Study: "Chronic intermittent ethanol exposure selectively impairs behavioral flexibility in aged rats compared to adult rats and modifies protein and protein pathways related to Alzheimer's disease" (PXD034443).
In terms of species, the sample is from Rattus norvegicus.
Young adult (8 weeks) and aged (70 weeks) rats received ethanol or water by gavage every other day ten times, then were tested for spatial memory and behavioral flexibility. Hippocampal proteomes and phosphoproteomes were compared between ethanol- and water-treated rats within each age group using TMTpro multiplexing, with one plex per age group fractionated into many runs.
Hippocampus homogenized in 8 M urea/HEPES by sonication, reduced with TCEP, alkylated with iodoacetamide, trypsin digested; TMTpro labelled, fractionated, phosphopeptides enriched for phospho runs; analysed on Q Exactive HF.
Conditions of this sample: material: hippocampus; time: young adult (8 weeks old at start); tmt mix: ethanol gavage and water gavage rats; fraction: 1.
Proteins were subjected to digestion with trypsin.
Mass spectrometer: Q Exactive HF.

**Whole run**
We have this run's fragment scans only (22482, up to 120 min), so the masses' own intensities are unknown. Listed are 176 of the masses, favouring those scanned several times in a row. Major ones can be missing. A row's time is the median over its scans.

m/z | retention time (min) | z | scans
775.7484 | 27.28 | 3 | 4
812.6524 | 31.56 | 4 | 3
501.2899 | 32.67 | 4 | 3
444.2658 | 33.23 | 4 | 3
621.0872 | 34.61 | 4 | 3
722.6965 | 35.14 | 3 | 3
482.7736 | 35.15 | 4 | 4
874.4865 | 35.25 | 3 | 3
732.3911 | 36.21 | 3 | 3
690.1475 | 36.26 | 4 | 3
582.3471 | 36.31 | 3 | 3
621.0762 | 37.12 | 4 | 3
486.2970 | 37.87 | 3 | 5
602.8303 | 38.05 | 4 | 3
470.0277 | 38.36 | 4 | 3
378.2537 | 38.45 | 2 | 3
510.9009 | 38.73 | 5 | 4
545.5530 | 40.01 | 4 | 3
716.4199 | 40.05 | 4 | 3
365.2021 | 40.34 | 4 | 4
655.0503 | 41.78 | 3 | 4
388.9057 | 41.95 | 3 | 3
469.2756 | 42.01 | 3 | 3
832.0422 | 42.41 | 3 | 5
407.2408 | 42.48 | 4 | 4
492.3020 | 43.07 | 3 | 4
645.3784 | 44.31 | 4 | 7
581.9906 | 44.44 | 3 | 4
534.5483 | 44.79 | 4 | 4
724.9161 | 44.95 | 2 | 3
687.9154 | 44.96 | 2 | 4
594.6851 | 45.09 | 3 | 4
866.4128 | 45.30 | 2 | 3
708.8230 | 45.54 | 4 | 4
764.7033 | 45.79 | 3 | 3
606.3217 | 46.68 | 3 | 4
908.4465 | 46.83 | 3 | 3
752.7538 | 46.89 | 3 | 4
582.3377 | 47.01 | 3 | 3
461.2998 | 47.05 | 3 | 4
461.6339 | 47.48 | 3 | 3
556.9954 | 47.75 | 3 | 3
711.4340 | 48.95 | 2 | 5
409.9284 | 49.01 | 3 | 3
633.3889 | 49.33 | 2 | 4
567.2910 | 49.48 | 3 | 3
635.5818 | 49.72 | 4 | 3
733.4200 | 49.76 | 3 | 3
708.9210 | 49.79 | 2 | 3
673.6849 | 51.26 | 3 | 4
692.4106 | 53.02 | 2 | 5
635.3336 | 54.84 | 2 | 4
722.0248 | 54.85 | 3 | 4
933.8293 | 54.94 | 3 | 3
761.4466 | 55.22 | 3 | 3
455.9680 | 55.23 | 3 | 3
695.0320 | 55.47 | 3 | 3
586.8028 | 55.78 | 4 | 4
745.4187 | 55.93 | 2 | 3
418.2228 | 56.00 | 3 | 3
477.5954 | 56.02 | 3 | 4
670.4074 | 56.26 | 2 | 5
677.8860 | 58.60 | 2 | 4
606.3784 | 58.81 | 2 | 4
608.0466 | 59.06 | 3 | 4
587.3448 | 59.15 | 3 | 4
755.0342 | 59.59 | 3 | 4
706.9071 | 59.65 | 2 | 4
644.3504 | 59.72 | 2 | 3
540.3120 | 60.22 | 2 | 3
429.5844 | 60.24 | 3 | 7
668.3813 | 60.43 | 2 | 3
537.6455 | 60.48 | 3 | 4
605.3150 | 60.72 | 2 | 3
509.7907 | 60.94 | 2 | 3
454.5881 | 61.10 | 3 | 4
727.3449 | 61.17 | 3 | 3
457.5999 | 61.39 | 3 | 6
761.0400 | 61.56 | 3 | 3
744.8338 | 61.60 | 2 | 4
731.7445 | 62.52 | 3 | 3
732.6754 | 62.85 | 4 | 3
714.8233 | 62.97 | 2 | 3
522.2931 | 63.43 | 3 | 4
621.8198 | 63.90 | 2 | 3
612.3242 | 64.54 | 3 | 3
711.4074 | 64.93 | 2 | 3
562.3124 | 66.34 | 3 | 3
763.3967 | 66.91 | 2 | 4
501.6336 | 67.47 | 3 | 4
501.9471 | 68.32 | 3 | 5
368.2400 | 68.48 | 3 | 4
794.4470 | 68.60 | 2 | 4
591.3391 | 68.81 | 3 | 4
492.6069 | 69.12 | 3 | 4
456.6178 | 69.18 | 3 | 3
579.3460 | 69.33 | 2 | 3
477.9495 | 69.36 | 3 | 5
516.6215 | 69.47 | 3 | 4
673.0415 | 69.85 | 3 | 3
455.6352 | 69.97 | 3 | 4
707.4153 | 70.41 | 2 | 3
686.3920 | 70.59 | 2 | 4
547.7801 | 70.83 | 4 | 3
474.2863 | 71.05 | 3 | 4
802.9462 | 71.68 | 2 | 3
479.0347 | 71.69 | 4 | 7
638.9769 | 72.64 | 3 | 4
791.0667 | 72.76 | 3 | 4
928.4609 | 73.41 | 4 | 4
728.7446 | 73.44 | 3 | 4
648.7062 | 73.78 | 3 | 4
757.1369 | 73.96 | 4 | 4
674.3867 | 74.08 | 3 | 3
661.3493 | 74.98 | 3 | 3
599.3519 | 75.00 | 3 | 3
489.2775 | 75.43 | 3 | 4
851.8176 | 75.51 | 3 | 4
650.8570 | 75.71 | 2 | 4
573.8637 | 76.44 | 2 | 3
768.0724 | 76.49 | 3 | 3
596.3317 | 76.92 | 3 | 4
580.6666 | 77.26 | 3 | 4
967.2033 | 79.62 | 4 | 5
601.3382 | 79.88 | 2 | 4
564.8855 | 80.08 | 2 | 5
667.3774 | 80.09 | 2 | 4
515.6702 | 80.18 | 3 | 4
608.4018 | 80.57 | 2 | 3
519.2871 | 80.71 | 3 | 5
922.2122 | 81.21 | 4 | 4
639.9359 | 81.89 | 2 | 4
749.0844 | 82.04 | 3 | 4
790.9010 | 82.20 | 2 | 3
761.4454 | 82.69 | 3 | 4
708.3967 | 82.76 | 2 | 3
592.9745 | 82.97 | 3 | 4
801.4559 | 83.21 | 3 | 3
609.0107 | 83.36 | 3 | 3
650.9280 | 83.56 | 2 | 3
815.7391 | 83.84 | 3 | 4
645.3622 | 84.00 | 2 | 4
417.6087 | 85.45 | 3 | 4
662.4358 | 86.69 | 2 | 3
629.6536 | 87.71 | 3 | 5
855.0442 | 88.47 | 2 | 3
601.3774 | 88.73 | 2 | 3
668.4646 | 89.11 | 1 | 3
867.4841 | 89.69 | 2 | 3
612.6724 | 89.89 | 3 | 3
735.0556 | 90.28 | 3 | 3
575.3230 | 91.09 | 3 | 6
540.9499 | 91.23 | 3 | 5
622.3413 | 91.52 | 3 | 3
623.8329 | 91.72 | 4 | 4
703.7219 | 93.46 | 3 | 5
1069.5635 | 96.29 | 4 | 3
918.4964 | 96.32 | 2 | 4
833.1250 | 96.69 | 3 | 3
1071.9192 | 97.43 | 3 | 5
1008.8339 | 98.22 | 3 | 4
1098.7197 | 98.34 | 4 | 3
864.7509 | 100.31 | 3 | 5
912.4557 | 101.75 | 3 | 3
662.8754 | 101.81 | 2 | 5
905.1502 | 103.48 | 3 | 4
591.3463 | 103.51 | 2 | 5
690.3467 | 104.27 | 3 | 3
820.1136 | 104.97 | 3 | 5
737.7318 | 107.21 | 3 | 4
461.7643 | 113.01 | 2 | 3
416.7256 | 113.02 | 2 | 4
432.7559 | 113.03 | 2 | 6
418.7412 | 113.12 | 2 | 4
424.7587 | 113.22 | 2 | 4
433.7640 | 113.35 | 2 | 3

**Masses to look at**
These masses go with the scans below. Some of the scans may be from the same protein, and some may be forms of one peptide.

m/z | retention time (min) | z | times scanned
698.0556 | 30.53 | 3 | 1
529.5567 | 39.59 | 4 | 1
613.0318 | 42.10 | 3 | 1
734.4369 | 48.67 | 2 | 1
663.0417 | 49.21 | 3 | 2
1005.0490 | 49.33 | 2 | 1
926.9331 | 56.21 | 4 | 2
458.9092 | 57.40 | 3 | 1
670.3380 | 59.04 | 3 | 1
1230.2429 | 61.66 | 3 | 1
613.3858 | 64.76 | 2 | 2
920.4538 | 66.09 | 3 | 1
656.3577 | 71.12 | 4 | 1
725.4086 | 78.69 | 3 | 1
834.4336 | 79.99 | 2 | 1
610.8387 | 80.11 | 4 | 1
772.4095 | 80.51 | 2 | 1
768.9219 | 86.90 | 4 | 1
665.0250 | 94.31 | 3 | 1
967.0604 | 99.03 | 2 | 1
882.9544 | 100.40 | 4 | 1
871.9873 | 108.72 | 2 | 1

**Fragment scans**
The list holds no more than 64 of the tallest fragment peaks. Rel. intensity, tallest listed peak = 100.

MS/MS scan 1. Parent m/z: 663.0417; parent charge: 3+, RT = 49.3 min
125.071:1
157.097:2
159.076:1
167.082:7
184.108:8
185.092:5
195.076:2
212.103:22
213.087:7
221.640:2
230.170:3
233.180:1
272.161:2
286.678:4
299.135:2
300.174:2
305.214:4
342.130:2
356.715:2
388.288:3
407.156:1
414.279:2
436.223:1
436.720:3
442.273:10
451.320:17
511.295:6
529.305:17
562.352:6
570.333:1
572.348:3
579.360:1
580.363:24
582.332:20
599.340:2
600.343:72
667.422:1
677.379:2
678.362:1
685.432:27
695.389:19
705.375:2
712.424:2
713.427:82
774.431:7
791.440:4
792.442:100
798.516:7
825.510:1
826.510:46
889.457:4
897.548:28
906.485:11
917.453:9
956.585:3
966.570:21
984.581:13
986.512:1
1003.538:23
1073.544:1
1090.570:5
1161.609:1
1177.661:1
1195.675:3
Assignments:
- y4+, 792.442
- b4+, 713.427
- b3+, 600.343
- b5+, 826.510
- b6+, 897.548
- a4+, 685.432
- y2+, 580.363
- y6+, 1003.538
- int. PN, 212.103
- b7-H2O+, 966.570
- b3-H2O+, 582.332
- y3+, 695.389
- y1+, 451.320
- b2+, 529.305
- b7+, 984.581
- y5+, 906.485
- b1+, 442.273
- int. PN-CO, 184.108
- y4-H2O+, 774.431
- a5+, 798.516
- int. PD, 213.087
- int. SP-H2O, 167.082
- b2-H2O+, 511.295
- y2-H2O+, 562.352
- y7+, 1090.570
- int. SP, 185.092
- cleaved tag, 305.214
- y5-NH3+, 889.457
- a7+, 956.585
- a3+, 572.348
- b9+, 1195.675
- int. PDE, 342.130
- a1+, 414.279
- y3-H2O+, 677.379
- b1++, 221.640
- int. SPN, 299.135
- int. SAI, 272.161
- int. SP-CO, 157.097
- y8+, 1161.609
- b9-H2O+, 1177.661
- int. SA, 159.076
- y6-NH3+, 986.512
- y3-NH3+, 678.362
- y7-NH3+, 1073.544
Possible identities:
1) (tmtpro)-HSAILASPNPDEK(tmtpro) (high)

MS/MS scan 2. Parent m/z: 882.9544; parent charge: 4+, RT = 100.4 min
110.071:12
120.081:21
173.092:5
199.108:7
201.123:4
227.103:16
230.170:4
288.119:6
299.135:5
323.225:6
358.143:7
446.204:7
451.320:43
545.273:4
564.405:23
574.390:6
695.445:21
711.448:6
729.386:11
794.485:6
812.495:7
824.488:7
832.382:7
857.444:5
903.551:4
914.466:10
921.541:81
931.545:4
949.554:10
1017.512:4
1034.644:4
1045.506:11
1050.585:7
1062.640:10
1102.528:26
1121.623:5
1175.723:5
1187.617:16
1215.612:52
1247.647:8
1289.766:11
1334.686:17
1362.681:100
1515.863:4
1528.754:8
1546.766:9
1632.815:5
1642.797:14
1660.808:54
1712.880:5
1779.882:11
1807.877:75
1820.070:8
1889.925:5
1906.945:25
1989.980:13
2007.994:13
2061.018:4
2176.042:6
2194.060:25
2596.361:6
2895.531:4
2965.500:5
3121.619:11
Assignments:
- b10+, 1362.681
- y5+, 921.541
- b14+, 1807.877
- b13+, 1660.808
- b9+, 1215.612
- y1+, 451.320
- b8+, 1102.528
- b18+, 2194.060
- b15+, 1906.945
- y2+, 564.405
- imm(F), 120.081
- y3+, 695.445
- a10+, 1334.686
- int. EP, 227.103
- a9+, 1187.617
- b13-H2O+, 1642.797
- b16-H2O+, 1989.980
- b16+, 2007.994
- imm(H), 110.071
- b7+, 1045.506
- a14+, 1779.882
- b4+, 729.386
- b6+, 914.466
- b12+, 1546.766
- b12-H2O+, 1528.754
- int. PEM, 358.143
- y4+, 824.488
- int. EP-CO, 199.108
- int. FPSN, 446.204
- y6+, 1050.585
- int. TAD, 288.119
- b18-H2O+, 2176.042
- int. PSN, 299.135
- b5+, 857.444
- a13+, 1632.815
- y7+, 1121.623
- int. TA, 173.092
- b15-NH3+, 1889.925
- int. PSNFV, 545.273
- b17-H2O+, 2061.018
- int. VT, 201.123
- a7+, 1017.512
Possible identities:
1) (tmtpro)-GETHQGMGLFPSNFVTADLTAEPEMIK(tmtpro) (high)

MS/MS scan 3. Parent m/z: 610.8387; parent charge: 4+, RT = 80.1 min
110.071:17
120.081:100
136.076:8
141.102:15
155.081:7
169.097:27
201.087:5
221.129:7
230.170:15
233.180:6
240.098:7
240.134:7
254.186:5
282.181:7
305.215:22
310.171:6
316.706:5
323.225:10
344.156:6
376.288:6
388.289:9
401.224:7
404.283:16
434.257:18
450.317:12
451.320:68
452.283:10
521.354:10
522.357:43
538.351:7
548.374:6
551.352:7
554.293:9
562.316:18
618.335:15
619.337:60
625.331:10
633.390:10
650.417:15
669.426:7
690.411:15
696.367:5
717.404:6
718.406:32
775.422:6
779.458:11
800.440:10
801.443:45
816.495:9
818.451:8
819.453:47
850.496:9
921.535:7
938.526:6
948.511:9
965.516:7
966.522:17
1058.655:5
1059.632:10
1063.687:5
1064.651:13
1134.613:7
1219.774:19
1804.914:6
Assignments:
- imm(F), 120.081
- y1+, 451.320
- b3+, 619.337
- b5+, 819.453
- b5-H2O+, 801.443
- y2+, 522.357
- b4+, 718.406
- int. PA, 169.097
- cleaved tag, 305.215
- b1+, 434.257
- b2+, 562.316
- b6+, 966.522
- int. PA-CO, 141.102
- y3+, 650.417
- a4+, 690.411
- y4+, 779.458
- y3-NH3+, 633.390
- y5+, 850.496
- b6-H2O+, 948.511
- int. PAIGSQ, 554.293
- int. PAI, 282.181
- y6+, 921.535
- b8+, 1134.613
- a6+, 938.526
- int. GSQA, 344.156
- int. AE, 201.087
Possible identities:
1) (tmtpro)-EQGVTFPAIGSQAAEQAK(tmtpro) (high)

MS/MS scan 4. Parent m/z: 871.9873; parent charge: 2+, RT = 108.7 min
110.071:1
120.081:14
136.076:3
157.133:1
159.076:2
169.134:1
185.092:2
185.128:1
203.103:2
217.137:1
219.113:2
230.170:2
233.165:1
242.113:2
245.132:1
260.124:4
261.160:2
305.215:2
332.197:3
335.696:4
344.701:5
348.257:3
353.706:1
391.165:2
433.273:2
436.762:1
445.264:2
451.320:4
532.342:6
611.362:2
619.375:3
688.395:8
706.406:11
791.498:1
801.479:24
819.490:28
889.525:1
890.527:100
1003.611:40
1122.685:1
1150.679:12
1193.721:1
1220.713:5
Assignments:
- b7+, 890.527
- b8+, 1003.611
- b6+, 819.490
- b6-H2O+, 801.479
- imm(F), 120.081
- b9+, 1150.679
- b5+, 706.406
- b5-H2O+, 688.395
- b3+, 532.342
- y3-H2O+, 260.124
- int. ALF, 332.197
- b4+, 619.375
- y2-H2O+, 203.103
- b2+, 433.273
- y4-H2O+, 391.165
- cleaved tag, 305.215
- int. FA, 219.113
- int. GT, 159.076
- int. LF, 261.160
- a6+, 791.498
- int. LF-CO, 233.165
- int. LM-CO, 217.137
- int. LA, 185.128
- a9+, 1122.685
- int. LM, 245.132
- int. LA-CO, 157.133
Possible identities:
1) (tmtpro)-GAVSSLALFALMGTT (high)

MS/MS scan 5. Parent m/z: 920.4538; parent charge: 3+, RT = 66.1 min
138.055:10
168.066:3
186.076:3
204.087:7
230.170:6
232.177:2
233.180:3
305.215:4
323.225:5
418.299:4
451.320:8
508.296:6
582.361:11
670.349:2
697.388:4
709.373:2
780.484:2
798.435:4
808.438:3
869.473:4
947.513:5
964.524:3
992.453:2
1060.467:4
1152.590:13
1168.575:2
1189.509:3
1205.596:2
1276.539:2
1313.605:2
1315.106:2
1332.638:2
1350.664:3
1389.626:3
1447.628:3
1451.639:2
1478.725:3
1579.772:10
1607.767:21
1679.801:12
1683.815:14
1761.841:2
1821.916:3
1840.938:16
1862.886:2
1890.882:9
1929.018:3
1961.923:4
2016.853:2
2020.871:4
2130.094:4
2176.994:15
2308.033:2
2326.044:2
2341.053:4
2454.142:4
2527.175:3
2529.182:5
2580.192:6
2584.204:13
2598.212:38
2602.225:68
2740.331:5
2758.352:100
Assignments:
- b10+, 1607.767
- y8+, 1152.590
- y2+, 582.361
- a10+, 1579.772
- b13+, 1890.882
- y1+, 451.320
- b5-NH3+, 947.513
- b1+, 418.299
- y5+, 869.473
- cleaved tag, 305.215
- y4+, 798.435
- b14+, 1961.923
- y3+, 697.388
- b9+, 1478.725
- b8+, 1350.664
- b4+, 808.438
- a13+, 1862.886
- b3+, 709.373
- b12+, 1761.841
Possible identities:
1) (tmtpro)-LC(cam)MVRPC(cam)EQEPGEATDMK(tmtpro) (high)

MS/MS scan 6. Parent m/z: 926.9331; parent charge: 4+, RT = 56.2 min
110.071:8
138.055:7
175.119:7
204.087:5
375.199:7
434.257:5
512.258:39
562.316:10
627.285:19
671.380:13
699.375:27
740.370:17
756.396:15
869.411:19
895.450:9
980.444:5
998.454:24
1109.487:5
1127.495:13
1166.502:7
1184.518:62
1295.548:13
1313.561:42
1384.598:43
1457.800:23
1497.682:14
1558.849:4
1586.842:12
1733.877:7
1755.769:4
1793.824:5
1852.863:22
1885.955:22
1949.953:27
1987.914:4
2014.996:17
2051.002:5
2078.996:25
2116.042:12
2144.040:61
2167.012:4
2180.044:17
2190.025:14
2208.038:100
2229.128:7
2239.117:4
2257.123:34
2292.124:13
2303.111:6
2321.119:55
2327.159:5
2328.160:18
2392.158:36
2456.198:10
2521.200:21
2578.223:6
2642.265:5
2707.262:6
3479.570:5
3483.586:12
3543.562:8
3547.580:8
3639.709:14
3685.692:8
Assignments:
- b15+, 2208.038
- y10+, 1184.518
- b15-CH4SO+, 2144.040
- b16+, 2321.119
- y12+, 1384.598
- y11+, 1313.561
- y4+, 512.258
- b17+, 2392.158
- b16-CH4SO+, 2257.123
- b4+, 699.375
- b13+, 1949.953
- b14+, 2078.996
- y8+, 998.454
- b9+, 1457.800
- b13-CH4SO+, 1885.955
- precursor++, 1852.863
- b18+, 2521.200
- y7+, 869.411
- y5+, 627.285
- b17-CH4SO+, 2328.160
- a15+, 2180.044
- y6+, 740.370
- b14-CH4SO+, 2014.996
- b5+, 756.396
- b15-H2O+, 2190.025
- y13+, 1497.682
- y11-H2O+, 1295.548
- a4+, 671.380
- y9+, 1127.495
- b10+, 1586.842
- b3+, 562.316
- imm(H), 110.071
- y3+, 375.199
- y10-H2O+, 1166.502
- b11+, 1733.877
- y1+, 175.119
- b20+, 2707.262
- b19+, 2578.223
- b16-H2O+, 2303.111
- y8-H2O+, 980.444
- b1+, 434.257
- a14+, 2051.002
- y9-H2O+, 1109.487
- a10+, 1558.849
- y15+, 1755.769
Possible identities:
1) (tmtpro)-EAGHGPGK(tmtpro)DEM(ox)TDEELAEGEEEIDHAER (high)

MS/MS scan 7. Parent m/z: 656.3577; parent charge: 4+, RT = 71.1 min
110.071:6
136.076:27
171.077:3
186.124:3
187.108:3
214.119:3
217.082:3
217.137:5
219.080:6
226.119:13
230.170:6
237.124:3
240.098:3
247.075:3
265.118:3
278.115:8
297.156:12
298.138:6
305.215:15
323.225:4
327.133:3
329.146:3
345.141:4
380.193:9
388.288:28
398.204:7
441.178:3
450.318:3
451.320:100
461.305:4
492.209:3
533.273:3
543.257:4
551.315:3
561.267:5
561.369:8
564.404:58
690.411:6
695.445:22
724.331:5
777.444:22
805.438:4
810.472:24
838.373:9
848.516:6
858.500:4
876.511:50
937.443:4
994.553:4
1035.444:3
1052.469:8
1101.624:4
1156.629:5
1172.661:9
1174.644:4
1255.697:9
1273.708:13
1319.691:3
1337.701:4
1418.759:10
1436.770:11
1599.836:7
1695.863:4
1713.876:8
Assignments:
- y1+, 451.320
- y2+, 564.404
- b5+, 876.511
- imm(Y), 136.076
- y4+, 810.472
- y3+, 695.445
- int. SEQK(tmtpro), 777.444
- cleaved tag, 305.215
- int. PQ, 226.119
- b9+, 1273.708
- int. PQA, 297.156
- b10+, 1436.770
- b10-H2O+, 1418.759
- b9-H2O+, 1255.697
- b8+, 1172.661
- int. QK(tmtpro), 561.369
- int. YN, 278.115
- b12+, 1713.876
- b11+, 1599.836
- int. PQAT, 398.204
- a5+, 848.516
- int. DM-CO, 219.080
- int. EQK(tmtpro), 690.411
- b3-H2O+, 298.138
- int. PQATY, 561.267
- int. PQATYY, 724.331
- b7+, 1101.624
- b12-H2O+, 1695.863
- b5-H2O+, 858.500
- int. SEQ, 345.141
- int. YNVD, 492.209
- int. YYN, 441.178
- b2+, 187.108
- int. NVD, 329.146
- int. TY, 265.118
- int. SE, 217.082
- int. TY-CO, 237.124
- int. DM, 247.075
- int. YY, 327.133
- int. NV-CO, 186.124
- int. NV, 214.119
- b7++, 551.315
Possible identities:
1) VSEQK(tmtpro)PQATYYNVDMLK(tmtpro) (high)

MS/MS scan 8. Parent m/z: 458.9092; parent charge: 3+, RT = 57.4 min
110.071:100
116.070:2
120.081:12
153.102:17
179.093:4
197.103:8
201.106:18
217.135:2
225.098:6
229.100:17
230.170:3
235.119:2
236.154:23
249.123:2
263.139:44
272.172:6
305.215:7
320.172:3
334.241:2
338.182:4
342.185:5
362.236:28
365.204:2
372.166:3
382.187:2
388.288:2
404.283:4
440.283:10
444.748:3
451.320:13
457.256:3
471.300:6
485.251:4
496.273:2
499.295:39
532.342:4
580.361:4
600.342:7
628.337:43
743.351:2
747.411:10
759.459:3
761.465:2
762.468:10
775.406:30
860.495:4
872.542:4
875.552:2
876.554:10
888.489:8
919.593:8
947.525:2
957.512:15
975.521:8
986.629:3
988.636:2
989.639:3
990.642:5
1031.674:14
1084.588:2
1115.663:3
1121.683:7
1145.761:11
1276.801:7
Assignments:
- imm(H), 110.071
- y2+, 263.139
- b3+, 628.337
- b2+, 499.295
- b4+, 775.406
- b1+, 362.236
- b6-H2O+, 957.512
- imm(F), 120.081
- a4+, 747.411
- int. SH-CO, 197.103
- b6+, 975.521
- b5+, 888.489
- a3+, 600.342
- cleaved tag, 305.215
- a2+, 471.300
- int. SH, 225.098
- a5+, 860.495
- int. LSH, 338.182
- int. FLSH, 485.251
- b5++, 444.748
- int. LSH-H2O, 320.172
- a6+, 947.525
- y3-H2O+, 382.187
- a1+, 334.241
- int. HP, 235.119
Possible identities:
1) (tmtpro)-GHEFLSHPF (high)

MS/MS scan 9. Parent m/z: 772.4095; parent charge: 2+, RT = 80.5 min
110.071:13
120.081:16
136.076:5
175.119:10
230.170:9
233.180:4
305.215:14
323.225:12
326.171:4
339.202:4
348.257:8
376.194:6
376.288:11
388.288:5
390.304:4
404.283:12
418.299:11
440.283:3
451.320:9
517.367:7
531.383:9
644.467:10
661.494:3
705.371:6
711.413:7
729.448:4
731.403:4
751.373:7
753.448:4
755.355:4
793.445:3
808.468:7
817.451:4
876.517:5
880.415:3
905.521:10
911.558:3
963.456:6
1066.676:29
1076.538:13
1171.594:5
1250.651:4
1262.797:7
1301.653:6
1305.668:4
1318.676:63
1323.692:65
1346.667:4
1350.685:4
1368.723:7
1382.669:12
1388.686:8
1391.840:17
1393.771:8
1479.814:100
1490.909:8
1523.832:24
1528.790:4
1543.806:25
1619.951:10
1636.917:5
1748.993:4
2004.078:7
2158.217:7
Assignments:
- precursor+, 1543.806
- imm(F), 120.081
- cleaved tag, 305.215
- y9-CH4SO+, 1076.538
- b1+, 404.283
- a1+, 376.288
- y1+, 175.119
- b2+, 517.367
- y6+, 751.373
- y8-CH4SO+, 963.456
- y3+, 376.194
- b5-CH4SO+, 876.517
- b4-CH4SO+, 729.448
- y7+, 880.415
- b4+, 793.445
Possible identities:
1) (tmtpro)-VLM(ox)EFVENSR (fairly high)

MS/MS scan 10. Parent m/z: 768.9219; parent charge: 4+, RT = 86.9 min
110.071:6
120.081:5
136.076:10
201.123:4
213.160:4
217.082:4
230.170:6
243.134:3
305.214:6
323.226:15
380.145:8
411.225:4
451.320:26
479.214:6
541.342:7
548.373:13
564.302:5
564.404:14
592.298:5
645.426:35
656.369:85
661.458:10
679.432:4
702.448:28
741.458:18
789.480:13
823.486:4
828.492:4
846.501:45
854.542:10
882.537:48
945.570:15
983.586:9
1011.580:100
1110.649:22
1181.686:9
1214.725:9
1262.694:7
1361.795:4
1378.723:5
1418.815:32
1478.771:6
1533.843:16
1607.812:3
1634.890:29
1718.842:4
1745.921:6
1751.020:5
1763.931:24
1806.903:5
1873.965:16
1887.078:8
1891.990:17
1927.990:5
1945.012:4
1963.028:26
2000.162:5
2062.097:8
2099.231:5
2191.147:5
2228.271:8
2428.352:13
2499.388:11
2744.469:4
Assignments: no ion series assigned
Possible identities: not identified

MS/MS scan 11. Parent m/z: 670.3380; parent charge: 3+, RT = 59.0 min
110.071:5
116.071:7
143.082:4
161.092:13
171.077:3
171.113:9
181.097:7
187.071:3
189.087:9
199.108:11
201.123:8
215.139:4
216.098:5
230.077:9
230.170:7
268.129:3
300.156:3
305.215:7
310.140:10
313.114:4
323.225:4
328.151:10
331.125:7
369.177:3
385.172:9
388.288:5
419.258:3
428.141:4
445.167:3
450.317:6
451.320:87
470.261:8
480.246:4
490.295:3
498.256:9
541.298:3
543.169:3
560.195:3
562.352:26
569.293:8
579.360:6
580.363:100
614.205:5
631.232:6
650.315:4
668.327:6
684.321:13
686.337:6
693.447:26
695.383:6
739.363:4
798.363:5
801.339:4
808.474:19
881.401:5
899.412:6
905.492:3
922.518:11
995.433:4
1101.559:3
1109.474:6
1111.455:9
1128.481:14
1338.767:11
Assignments:
- y2+, 580.363
- y1+, 451.320
- y3+, 693.447
- y2-H2O+, 562.352
- y4+, 808.474
- a2+, 161.092
- y5+, 922.518
- int. PT, 199.108
- int. PTE-H2O, 310.140
- int. PTE, 328.151
- int. GL, 171.113
- int. PTEGL, 498.256
- int. PTEG, 385.172
- b2+, 189.087
- int. DN, 230.077
- int. PTEGLA, 569.293
- int. DNT, 331.125
- cleaved tag, 305.215
- int. PT-H2O, 181.097
- b7-H2O+, 668.327
- b7+, 686.337
- int. NT, 216.098
- int. DNT-H2O, 313.114
- b8-H2O+, 739.363
- b3-H2O+, 268.129
- int. DNTN, 445.167
- int. EGL, 300.156
- y5-NH3+, 905.492
- int. EG, 187.071
- b4-H2O+, 369.177
- b2-H2O+, 171.077
Possible identities:
1) TSPTEGLADNTNDLEK(tmtpro) (fairly high)

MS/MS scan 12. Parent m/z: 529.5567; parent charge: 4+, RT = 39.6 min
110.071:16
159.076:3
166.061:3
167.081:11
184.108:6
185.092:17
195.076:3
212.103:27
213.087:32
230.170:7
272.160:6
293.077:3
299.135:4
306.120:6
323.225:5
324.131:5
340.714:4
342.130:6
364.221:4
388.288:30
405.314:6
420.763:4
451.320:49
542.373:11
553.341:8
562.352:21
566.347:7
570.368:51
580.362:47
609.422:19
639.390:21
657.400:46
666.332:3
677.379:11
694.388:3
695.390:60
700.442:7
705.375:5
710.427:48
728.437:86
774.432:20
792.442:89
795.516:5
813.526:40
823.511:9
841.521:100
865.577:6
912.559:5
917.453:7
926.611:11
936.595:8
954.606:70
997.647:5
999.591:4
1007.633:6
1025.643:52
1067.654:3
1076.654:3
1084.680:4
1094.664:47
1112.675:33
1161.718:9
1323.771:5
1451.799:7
Compared with scan 1, this peptide measures about 128.09 Da heavier. The peaks in common include that scan's y1+, y2+, y3+ and y4+. Shifted by that mass: scan 1's b1+ to 570.368 (b2+ here), b2+ to 657.400 (b3+ here), b3+ to 728.437 (b4+ here), b4+ to 841.521 (b5+ here), b5+ to 954.606 (b6+ here).
Assignments:
- b5+, 841.521
- y4+, 792.442
- b4+, 728.437
- b6+, 954.606
- y3+, 695.390
- b7+, 1025.643
- b2+, 570.368
- y1+, 451.320
- b4-H2O+, 710.427
- b8-H2O+, 1094.664
- y2+, 580.362
- b3+, 657.400
- a5+, 813.526
- b8+, 1112.675
- int. PD, 213.087
- int. PN, 212.103
- b3-H2O+, 639.390
- y2-H2O+, 562.352
- y4-H2O+, 774.432
- int. SP, 185.092
- imm(H), 110.071
- a6+, 926.611
- int. SP-H2O, 167.081
- y3-H2O+, 677.379
- a2+, 542.373
- b5-H2O+, 823.511
- b6-H2O+, 936.595
- b2-NH3+, 553.341
- a4+, 700.442
- b7-H2O+, 1007.633
- int. PDE, 342.130
- int. PN-CO, 184.108
- a1+, 405.314
- int. SAI, 272.160
- a7+, 997.647
- b10+, 1323.771
- a8+, 1084.680
- int. SPN, 299.135
- y10++, 694.388
- int. SA, 159.076
Possible identities:
1) K(tmtpro)HSAILASPNPDEK(tmtpro) (high)

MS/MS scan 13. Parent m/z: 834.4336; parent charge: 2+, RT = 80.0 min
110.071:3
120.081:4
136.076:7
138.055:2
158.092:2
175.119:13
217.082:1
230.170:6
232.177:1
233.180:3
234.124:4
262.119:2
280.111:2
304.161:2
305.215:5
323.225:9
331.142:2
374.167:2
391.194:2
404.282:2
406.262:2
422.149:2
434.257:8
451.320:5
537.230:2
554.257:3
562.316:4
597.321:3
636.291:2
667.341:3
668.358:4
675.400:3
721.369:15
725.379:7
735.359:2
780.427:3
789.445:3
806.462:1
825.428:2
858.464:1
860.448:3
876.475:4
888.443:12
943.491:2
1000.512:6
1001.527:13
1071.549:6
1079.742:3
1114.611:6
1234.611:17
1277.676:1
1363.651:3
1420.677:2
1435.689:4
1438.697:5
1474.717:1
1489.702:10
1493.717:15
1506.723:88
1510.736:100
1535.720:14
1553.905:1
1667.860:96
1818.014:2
Assignments:
- precursor+, 1667.860
- y10+, 1234.611
- y1+, 175.119
- b6+, 1001.527
- b5+, 888.443
- b1+, 434.257
- b4+, 725.379
- imm(Y), 136.076
- b7+, 1114.611
- y9+, 1071.549
- y8+, 1000.512
- cleaved tag, 305.215
- b3+, 668.358
- b2+, 597.321
- y4+, 554.257
- y6+, 780.427
- a5+, 860.448
- y5+, 667.341
- y3-NH3+, 374.167
- precursor-H2O++, 825.428
- a1+, 406.262
- y4-NH3+, 537.230
- y3+, 391.194
- y1-NH3+, 158.092
- y7+, 943.491
- y2+, 304.161
- b8+, 1277.676
Possible identities:
1) (tmtpro)-EYAGYLLYSER (high)

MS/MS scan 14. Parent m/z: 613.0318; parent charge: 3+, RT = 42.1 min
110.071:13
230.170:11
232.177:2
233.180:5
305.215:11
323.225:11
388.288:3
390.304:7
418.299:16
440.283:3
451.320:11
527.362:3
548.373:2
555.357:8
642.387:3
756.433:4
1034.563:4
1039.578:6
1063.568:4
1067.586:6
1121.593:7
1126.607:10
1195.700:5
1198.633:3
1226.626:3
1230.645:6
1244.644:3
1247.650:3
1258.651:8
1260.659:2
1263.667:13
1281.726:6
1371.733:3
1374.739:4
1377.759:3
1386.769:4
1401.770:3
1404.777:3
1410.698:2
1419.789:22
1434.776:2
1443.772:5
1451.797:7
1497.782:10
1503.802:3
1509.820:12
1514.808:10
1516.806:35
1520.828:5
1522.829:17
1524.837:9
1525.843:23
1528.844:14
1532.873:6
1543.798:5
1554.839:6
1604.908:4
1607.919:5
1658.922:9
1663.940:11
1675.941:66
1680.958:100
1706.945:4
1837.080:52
Assignments: no ion series assigned
Possible identities: not identified

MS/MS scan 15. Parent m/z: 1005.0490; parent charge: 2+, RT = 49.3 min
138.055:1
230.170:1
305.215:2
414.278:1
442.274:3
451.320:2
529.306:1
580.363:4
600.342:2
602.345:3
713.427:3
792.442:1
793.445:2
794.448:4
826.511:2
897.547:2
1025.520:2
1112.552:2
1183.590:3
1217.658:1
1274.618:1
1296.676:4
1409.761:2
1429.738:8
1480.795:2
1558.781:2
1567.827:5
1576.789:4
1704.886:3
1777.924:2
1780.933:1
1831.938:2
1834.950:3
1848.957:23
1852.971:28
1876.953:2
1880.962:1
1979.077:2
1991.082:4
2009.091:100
Assignments: no ion series assigned
Possible identities: no reliable match

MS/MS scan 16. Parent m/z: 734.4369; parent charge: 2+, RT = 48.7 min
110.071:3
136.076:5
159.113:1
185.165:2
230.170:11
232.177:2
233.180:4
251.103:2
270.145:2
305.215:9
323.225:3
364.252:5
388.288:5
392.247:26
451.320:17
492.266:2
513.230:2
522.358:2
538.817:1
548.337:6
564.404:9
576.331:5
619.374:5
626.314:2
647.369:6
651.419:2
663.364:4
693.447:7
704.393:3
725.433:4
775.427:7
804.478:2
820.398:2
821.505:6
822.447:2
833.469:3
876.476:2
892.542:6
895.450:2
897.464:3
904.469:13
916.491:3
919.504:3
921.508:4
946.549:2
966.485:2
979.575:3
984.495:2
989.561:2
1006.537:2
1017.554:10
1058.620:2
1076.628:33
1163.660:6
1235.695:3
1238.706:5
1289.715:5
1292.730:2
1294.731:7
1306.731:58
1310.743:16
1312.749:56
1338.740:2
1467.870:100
Assignments:
- precursor+, 1467.870
- y7+, 1076.628
- b1+, 392.247
- y1+, 451.320
- b6+, 904.469
- b7+, 1017.554
- y2+, 564.404
- cleaved tag, 305.215
- y3+, 693.447
- b5+, 775.427
- b4+, 647.369
- y4+, 821.505
- y5+, 892.542
- a3+, 548.337
- a4+, 619.374
- a1+, 364.252
- b3+, 576.331
- precursor-H2O++, 725.433
- y6+, 979.575
- int. PSAQE, 513.230
- a6+, 876.476
- y4-NH3+, 804.478
- a7+, 989.561
- int. PSAQEL, 626.314
- y7-H2O+, 1058.620
- y7++, 538.817
Possible identities:
1) (tmtpro)-SPSAQELK(tmtpro) (high)

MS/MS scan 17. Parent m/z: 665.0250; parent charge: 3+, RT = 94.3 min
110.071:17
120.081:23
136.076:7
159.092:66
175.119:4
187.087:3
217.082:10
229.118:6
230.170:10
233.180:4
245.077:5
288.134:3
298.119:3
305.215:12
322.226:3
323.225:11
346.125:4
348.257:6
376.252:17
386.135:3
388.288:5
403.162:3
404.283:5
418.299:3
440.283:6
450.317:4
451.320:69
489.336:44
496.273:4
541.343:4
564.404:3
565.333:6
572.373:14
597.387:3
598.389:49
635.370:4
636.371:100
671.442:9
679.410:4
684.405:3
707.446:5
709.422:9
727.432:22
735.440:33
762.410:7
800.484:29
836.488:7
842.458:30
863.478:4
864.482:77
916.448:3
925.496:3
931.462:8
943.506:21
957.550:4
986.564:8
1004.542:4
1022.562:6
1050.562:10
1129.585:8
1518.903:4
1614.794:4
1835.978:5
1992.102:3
Assignments:
- b3+, 636.371
- b5+, 864.482
- y1+, 451.320
- imm(W), 159.092
- y2+, 598.389
- b2+, 489.336
- b4+, 735.440
- y4+, 842.458
- b5-CH4SO+, 800.484
- imm(F), 120.081
- y3+, 727.432
- y5+, 943.506
- b1+, 376.252
- b3-CH4SO+, 572.373
- cleaved tag, 305.215
- b6+, 1050.562
- int. TD, 217.082
- b4-CH4SO+, 671.442
- y3-H2O+, 709.422
- y6+, 1129.585
- b6-CH4SO+, 986.564
- a5+, 836.488
- int. VE, 229.118
- a6+, 1022.562
- a1+, 348.257
- a4+, 707.446
- int. DE, 245.077
- int. TDE, 346.125
- int. WT, 288.134
- int. WTD, 403.162
- y5-H2O+, 925.496
Possible identities:
1) (tmtpro)-ALM(ox)VEWTDEFK(tmtpro) (high)

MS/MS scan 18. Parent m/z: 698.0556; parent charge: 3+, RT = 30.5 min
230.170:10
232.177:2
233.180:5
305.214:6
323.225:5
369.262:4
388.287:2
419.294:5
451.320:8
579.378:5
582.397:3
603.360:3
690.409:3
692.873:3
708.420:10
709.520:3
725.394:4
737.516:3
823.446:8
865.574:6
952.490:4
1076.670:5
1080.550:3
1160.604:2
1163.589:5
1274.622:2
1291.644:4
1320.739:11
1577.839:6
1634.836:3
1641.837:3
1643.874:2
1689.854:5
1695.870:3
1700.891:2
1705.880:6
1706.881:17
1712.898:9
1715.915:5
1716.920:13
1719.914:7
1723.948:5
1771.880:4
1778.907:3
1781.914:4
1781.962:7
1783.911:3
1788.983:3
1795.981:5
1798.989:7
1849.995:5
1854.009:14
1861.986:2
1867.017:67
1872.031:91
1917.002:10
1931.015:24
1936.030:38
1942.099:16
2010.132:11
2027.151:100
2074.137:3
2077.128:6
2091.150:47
Assignments:
- b6-CH4SO+, 1320.739
- y3+, 708.420
- y4+, 823.446
- y1+, 451.320
- b8-CH4SO+, 1577.839
- cleaved tag, 305.214
- b2+, 865.574
- y2+, 579.378
- y7-CH4SO+, 1163.589
- b4-CH4SO+, 1076.670
- y5+, 952.490
- y8-CH4SO+, 1291.644
- b1++, 369.262
- b1+, 737.516
- b8+, 1641.837
- y3-H2O+, 690.409
- y6+, 1080.550
- a1+, 709.520
- b6++, 692.873
Possible identities:
1) (tmtpro)-K(tmtpro)QM(ox)QEDEQK(tmtpro) (fairly high)

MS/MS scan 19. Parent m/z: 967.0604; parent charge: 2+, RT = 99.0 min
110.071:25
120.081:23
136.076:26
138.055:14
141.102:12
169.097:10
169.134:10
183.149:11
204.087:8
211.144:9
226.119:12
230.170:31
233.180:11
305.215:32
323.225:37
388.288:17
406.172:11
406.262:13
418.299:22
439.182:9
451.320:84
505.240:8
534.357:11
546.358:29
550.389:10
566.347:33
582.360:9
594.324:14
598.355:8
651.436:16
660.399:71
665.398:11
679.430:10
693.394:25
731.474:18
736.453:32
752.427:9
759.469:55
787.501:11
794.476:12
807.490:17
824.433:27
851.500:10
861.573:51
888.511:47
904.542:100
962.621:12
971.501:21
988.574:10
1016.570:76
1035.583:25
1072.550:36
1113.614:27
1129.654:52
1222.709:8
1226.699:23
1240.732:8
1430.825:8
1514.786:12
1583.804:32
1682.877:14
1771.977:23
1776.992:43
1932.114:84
Assignments:
- y1+, 451.320
- y5+, 861.573
- b7+, 1072.550
- cleaved tag, 305.215
- b5+, 824.433
- b4+, 693.394
- imm(F), 120.081
- b6+, 971.501
- y3+, 651.436
- b3+, 594.324
- b1+, 406.262
- y6+, 962.621
- a4+, 665.398
- y2+, 550.389
- y8-H2O+, 1222.709
- y8+, 1240.732
Possible identities:
1) (tmtpro)-TMGVMFTPLTVK(tmtpro) (high)

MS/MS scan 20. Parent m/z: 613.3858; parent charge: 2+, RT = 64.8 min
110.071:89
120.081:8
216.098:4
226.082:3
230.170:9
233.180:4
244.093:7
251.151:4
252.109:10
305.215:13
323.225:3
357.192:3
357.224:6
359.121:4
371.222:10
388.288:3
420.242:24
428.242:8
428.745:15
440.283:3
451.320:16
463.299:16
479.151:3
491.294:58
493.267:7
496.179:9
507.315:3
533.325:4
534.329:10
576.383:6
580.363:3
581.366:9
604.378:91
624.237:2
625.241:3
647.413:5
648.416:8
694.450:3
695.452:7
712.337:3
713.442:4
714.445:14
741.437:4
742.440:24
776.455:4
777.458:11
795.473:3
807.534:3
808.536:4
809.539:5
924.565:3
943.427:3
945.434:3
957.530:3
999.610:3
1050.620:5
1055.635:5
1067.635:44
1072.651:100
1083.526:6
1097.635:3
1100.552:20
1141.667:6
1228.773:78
Assignments: no ion series assigned
Possible identities: not identified

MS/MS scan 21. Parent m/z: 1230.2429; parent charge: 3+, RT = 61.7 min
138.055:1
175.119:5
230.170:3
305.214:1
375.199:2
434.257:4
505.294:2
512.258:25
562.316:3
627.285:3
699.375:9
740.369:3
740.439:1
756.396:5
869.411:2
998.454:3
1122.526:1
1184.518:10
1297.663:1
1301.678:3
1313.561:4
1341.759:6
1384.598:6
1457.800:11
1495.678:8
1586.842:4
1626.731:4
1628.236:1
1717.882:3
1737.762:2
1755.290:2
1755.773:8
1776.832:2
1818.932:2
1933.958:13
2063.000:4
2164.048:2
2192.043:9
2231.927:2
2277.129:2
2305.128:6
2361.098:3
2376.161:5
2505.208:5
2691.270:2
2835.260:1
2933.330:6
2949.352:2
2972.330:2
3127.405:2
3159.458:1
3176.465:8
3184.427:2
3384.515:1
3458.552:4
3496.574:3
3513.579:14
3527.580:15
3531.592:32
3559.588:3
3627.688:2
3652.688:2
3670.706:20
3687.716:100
Relative to scan 6, this peptide measures about 16.00 Da lighter. Recurring here: that scan's y5+, y6+, y7+, y8+, y10+, y11+, y12+ and y15+. Moved by the same mass: scan 6's b11+ to 1717.882, b13+ to 1933.958, b14+ to 2063.000, b15+ to 2192.043, b16+ to 2305.128.
Assignments:
- y4+, 512.258
- b13+, 1933.958
- b9+, 1457.800
- y10+, 1184.518
- b15+, 2192.043
- b4+, 699.375
- y24++, 1495.678
- y15+, 1755.773
- y12+, 1384.598
- b16+, 2305.128
- y23+, 2933.330
- b18+, 2505.208
- b17+, 2376.161
- b5+, 756.396
- y1+, 175.119
- b1+, 434.257
- y11+, 1313.561
- y14+, 1626.731
- b10+, 1586.842
- b14+, 2063.000
- y8+, 998.454
- b11+, 1717.882
- y6+, 740.369
- b3+, 562.316
- y5+, 627.285
- b27-H2O+, 3496.574
- b2+, 505.294
- y24-H2O+, 2972.330
- a15+, 2164.048
- b22+, 2949.352
- y7+, 869.411
- b12+, 1818.932
- b20+, 2691.270
- y26+, 3184.427
- y25+, 3127.405
- y19+, 2231.927
- y3+, 375.199
- a16+, 2277.129
- y15-H2O+, 1737.762
- b24-H2O+, 3159.458
- cleaved tag, 305.214
- y27++, 1628.236
Possible identities:
1) (tmtpro)-EAGHGPGK(tmtpro)DEMTDEELAEGEEEIDHAER (high)

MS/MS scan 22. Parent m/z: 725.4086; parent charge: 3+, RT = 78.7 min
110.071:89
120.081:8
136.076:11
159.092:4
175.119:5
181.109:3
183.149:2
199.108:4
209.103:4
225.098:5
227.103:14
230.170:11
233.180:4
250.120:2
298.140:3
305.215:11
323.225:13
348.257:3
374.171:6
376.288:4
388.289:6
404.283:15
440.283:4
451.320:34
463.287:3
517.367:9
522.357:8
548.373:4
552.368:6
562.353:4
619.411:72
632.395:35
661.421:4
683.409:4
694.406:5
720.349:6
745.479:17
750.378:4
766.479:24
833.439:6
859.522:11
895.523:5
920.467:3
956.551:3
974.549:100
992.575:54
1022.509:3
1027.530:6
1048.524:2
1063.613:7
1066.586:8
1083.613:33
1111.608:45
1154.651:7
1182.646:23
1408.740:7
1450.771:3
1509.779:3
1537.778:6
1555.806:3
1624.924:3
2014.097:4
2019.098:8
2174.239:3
Assignments:
- b6+, 974.549
- imm(H), 110.071
- y3+, 619.411
- y6+, 992.575
- b7+, 1111.608
- b3+, 632.395
- y1+, 451.320
- a7+, 1083.613
- y4+, 766.479
- b8+, 1182.646
- b4+, 745.479
- b1+, 404.283
- int. PE, 227.103
- b5+, 859.522
- cleaved tag, 305.215
- b2+, 517.367
- imm(F), 120.081
- y2+, 522.357
- a8+, 1154.651
- b10+, 1408.740
- y7+, 1063.613
- int. PEF, 374.171
- y5+, 895.523
- int. PE-CO, 199.108
- a1+, 376.288
- int. HA, 209.103
- b11+, 1555.806
- int. HA-CO, 181.109
- int. APE, 298.140
Possible identities:
1) (tmtpro)-VIDINDHAPEFPAK(tmtpro) (high)

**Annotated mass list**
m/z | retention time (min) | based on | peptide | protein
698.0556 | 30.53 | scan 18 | (tmtpro)-K(tmtpro)QM(ox)QEDEQK(tmtpro) | Palm
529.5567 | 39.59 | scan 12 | K(tmtpro)HSAILASPNPDEK(tmtpro) | Stx1a
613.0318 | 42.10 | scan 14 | unknown | -
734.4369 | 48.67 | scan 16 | (tmtpro)-SPSAQELK(tmtpro) | Stub1
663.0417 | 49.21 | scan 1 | (tmtpro)-HSAILASPNPDEK(tmtpro) | Stx1a
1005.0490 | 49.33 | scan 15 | unknown | -
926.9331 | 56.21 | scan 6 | (tmtpro)-EAGHGPGK(tmtpro)DEM(ox)TDEELAEGEEEIDHAER | Atp2b3
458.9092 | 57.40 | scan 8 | (tmtpro)-GHEFLSHPF | Lrp1
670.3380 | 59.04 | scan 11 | TSPTEGLADNTNDLEK(tmtpro) | Atp2b3
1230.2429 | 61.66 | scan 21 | (tmtpro)-EAGHGPGK(tmtpro)DEMTDEELAEGEEEIDHAER | Atp2b3
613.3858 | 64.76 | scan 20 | unknown | -
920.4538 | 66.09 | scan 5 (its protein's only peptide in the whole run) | (tmtpro)-LC(cam)MVRPC(cam)EQEPGEATDMK(tmtpro) | Ccn3 (rests on one peptide)
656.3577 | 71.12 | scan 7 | VSEQK(tmtpro)PQATYYNVDMLK(tmtpro) | Sgip1
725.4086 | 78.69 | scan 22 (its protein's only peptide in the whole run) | (tmtpro)-VIDINDHAPEFPAK(tmtpro) | Pcdhb13 (rests on one peptide)
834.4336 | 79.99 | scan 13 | (tmtpro)-EYAGYLLYSER | Lrp1
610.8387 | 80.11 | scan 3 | (tmtpro)-EQGVTFPAIGSQAAEQAK(tmtpro) | Stam
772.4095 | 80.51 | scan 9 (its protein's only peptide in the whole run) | (tmtpro)-VLM(ox)EFVENSR | Slc44a1 (rests on one peptide)
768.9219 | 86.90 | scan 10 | unknown | -
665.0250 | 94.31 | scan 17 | (tmtpro)-ALM(ox)VEWTDEFK(tmtpro) | Stam
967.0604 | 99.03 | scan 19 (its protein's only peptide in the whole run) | (tmtpro)-TMGVMFTPLTVK(tmtpro) | Eif3f (rests on one peptide)
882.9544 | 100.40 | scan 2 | (tmtpro)-GETHQGMGLFPSNFVTADLTAEPEMIK(tmtpro) | Stam
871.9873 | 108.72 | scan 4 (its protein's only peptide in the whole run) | (tmtpro)-GAVSSLALFALMGTT | Mgst3 (rests on one peptide)

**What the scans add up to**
- Scans 1 and 12: 2 peptides of Syntaxin-1A (Stx1a, P32851). These scans cover residues 57-70 of its 288 residues.
- Scans 2, 3 and 17: 3 peptides of RCG55706 (Stam, A0A0G2K9W6). These scans cover residues 110-120, 137-154 and 250-276 of its 547 residues.
- Scans 6, 11 and 21: 2 peptides of Plasma membrane calcium-transporting ATPase 3 (Atp2b3, Q64568). These scans cover residues 65-80 and 1068-1095 of its 1258 residues.
- Scans 8 and 13: 2 peptides of Prolow-density lipoprotein receptor-related protein 1 (Lrp1, G3V928). These scans cover residues 1475-1483 and 2197-2207 of its 4545 residues.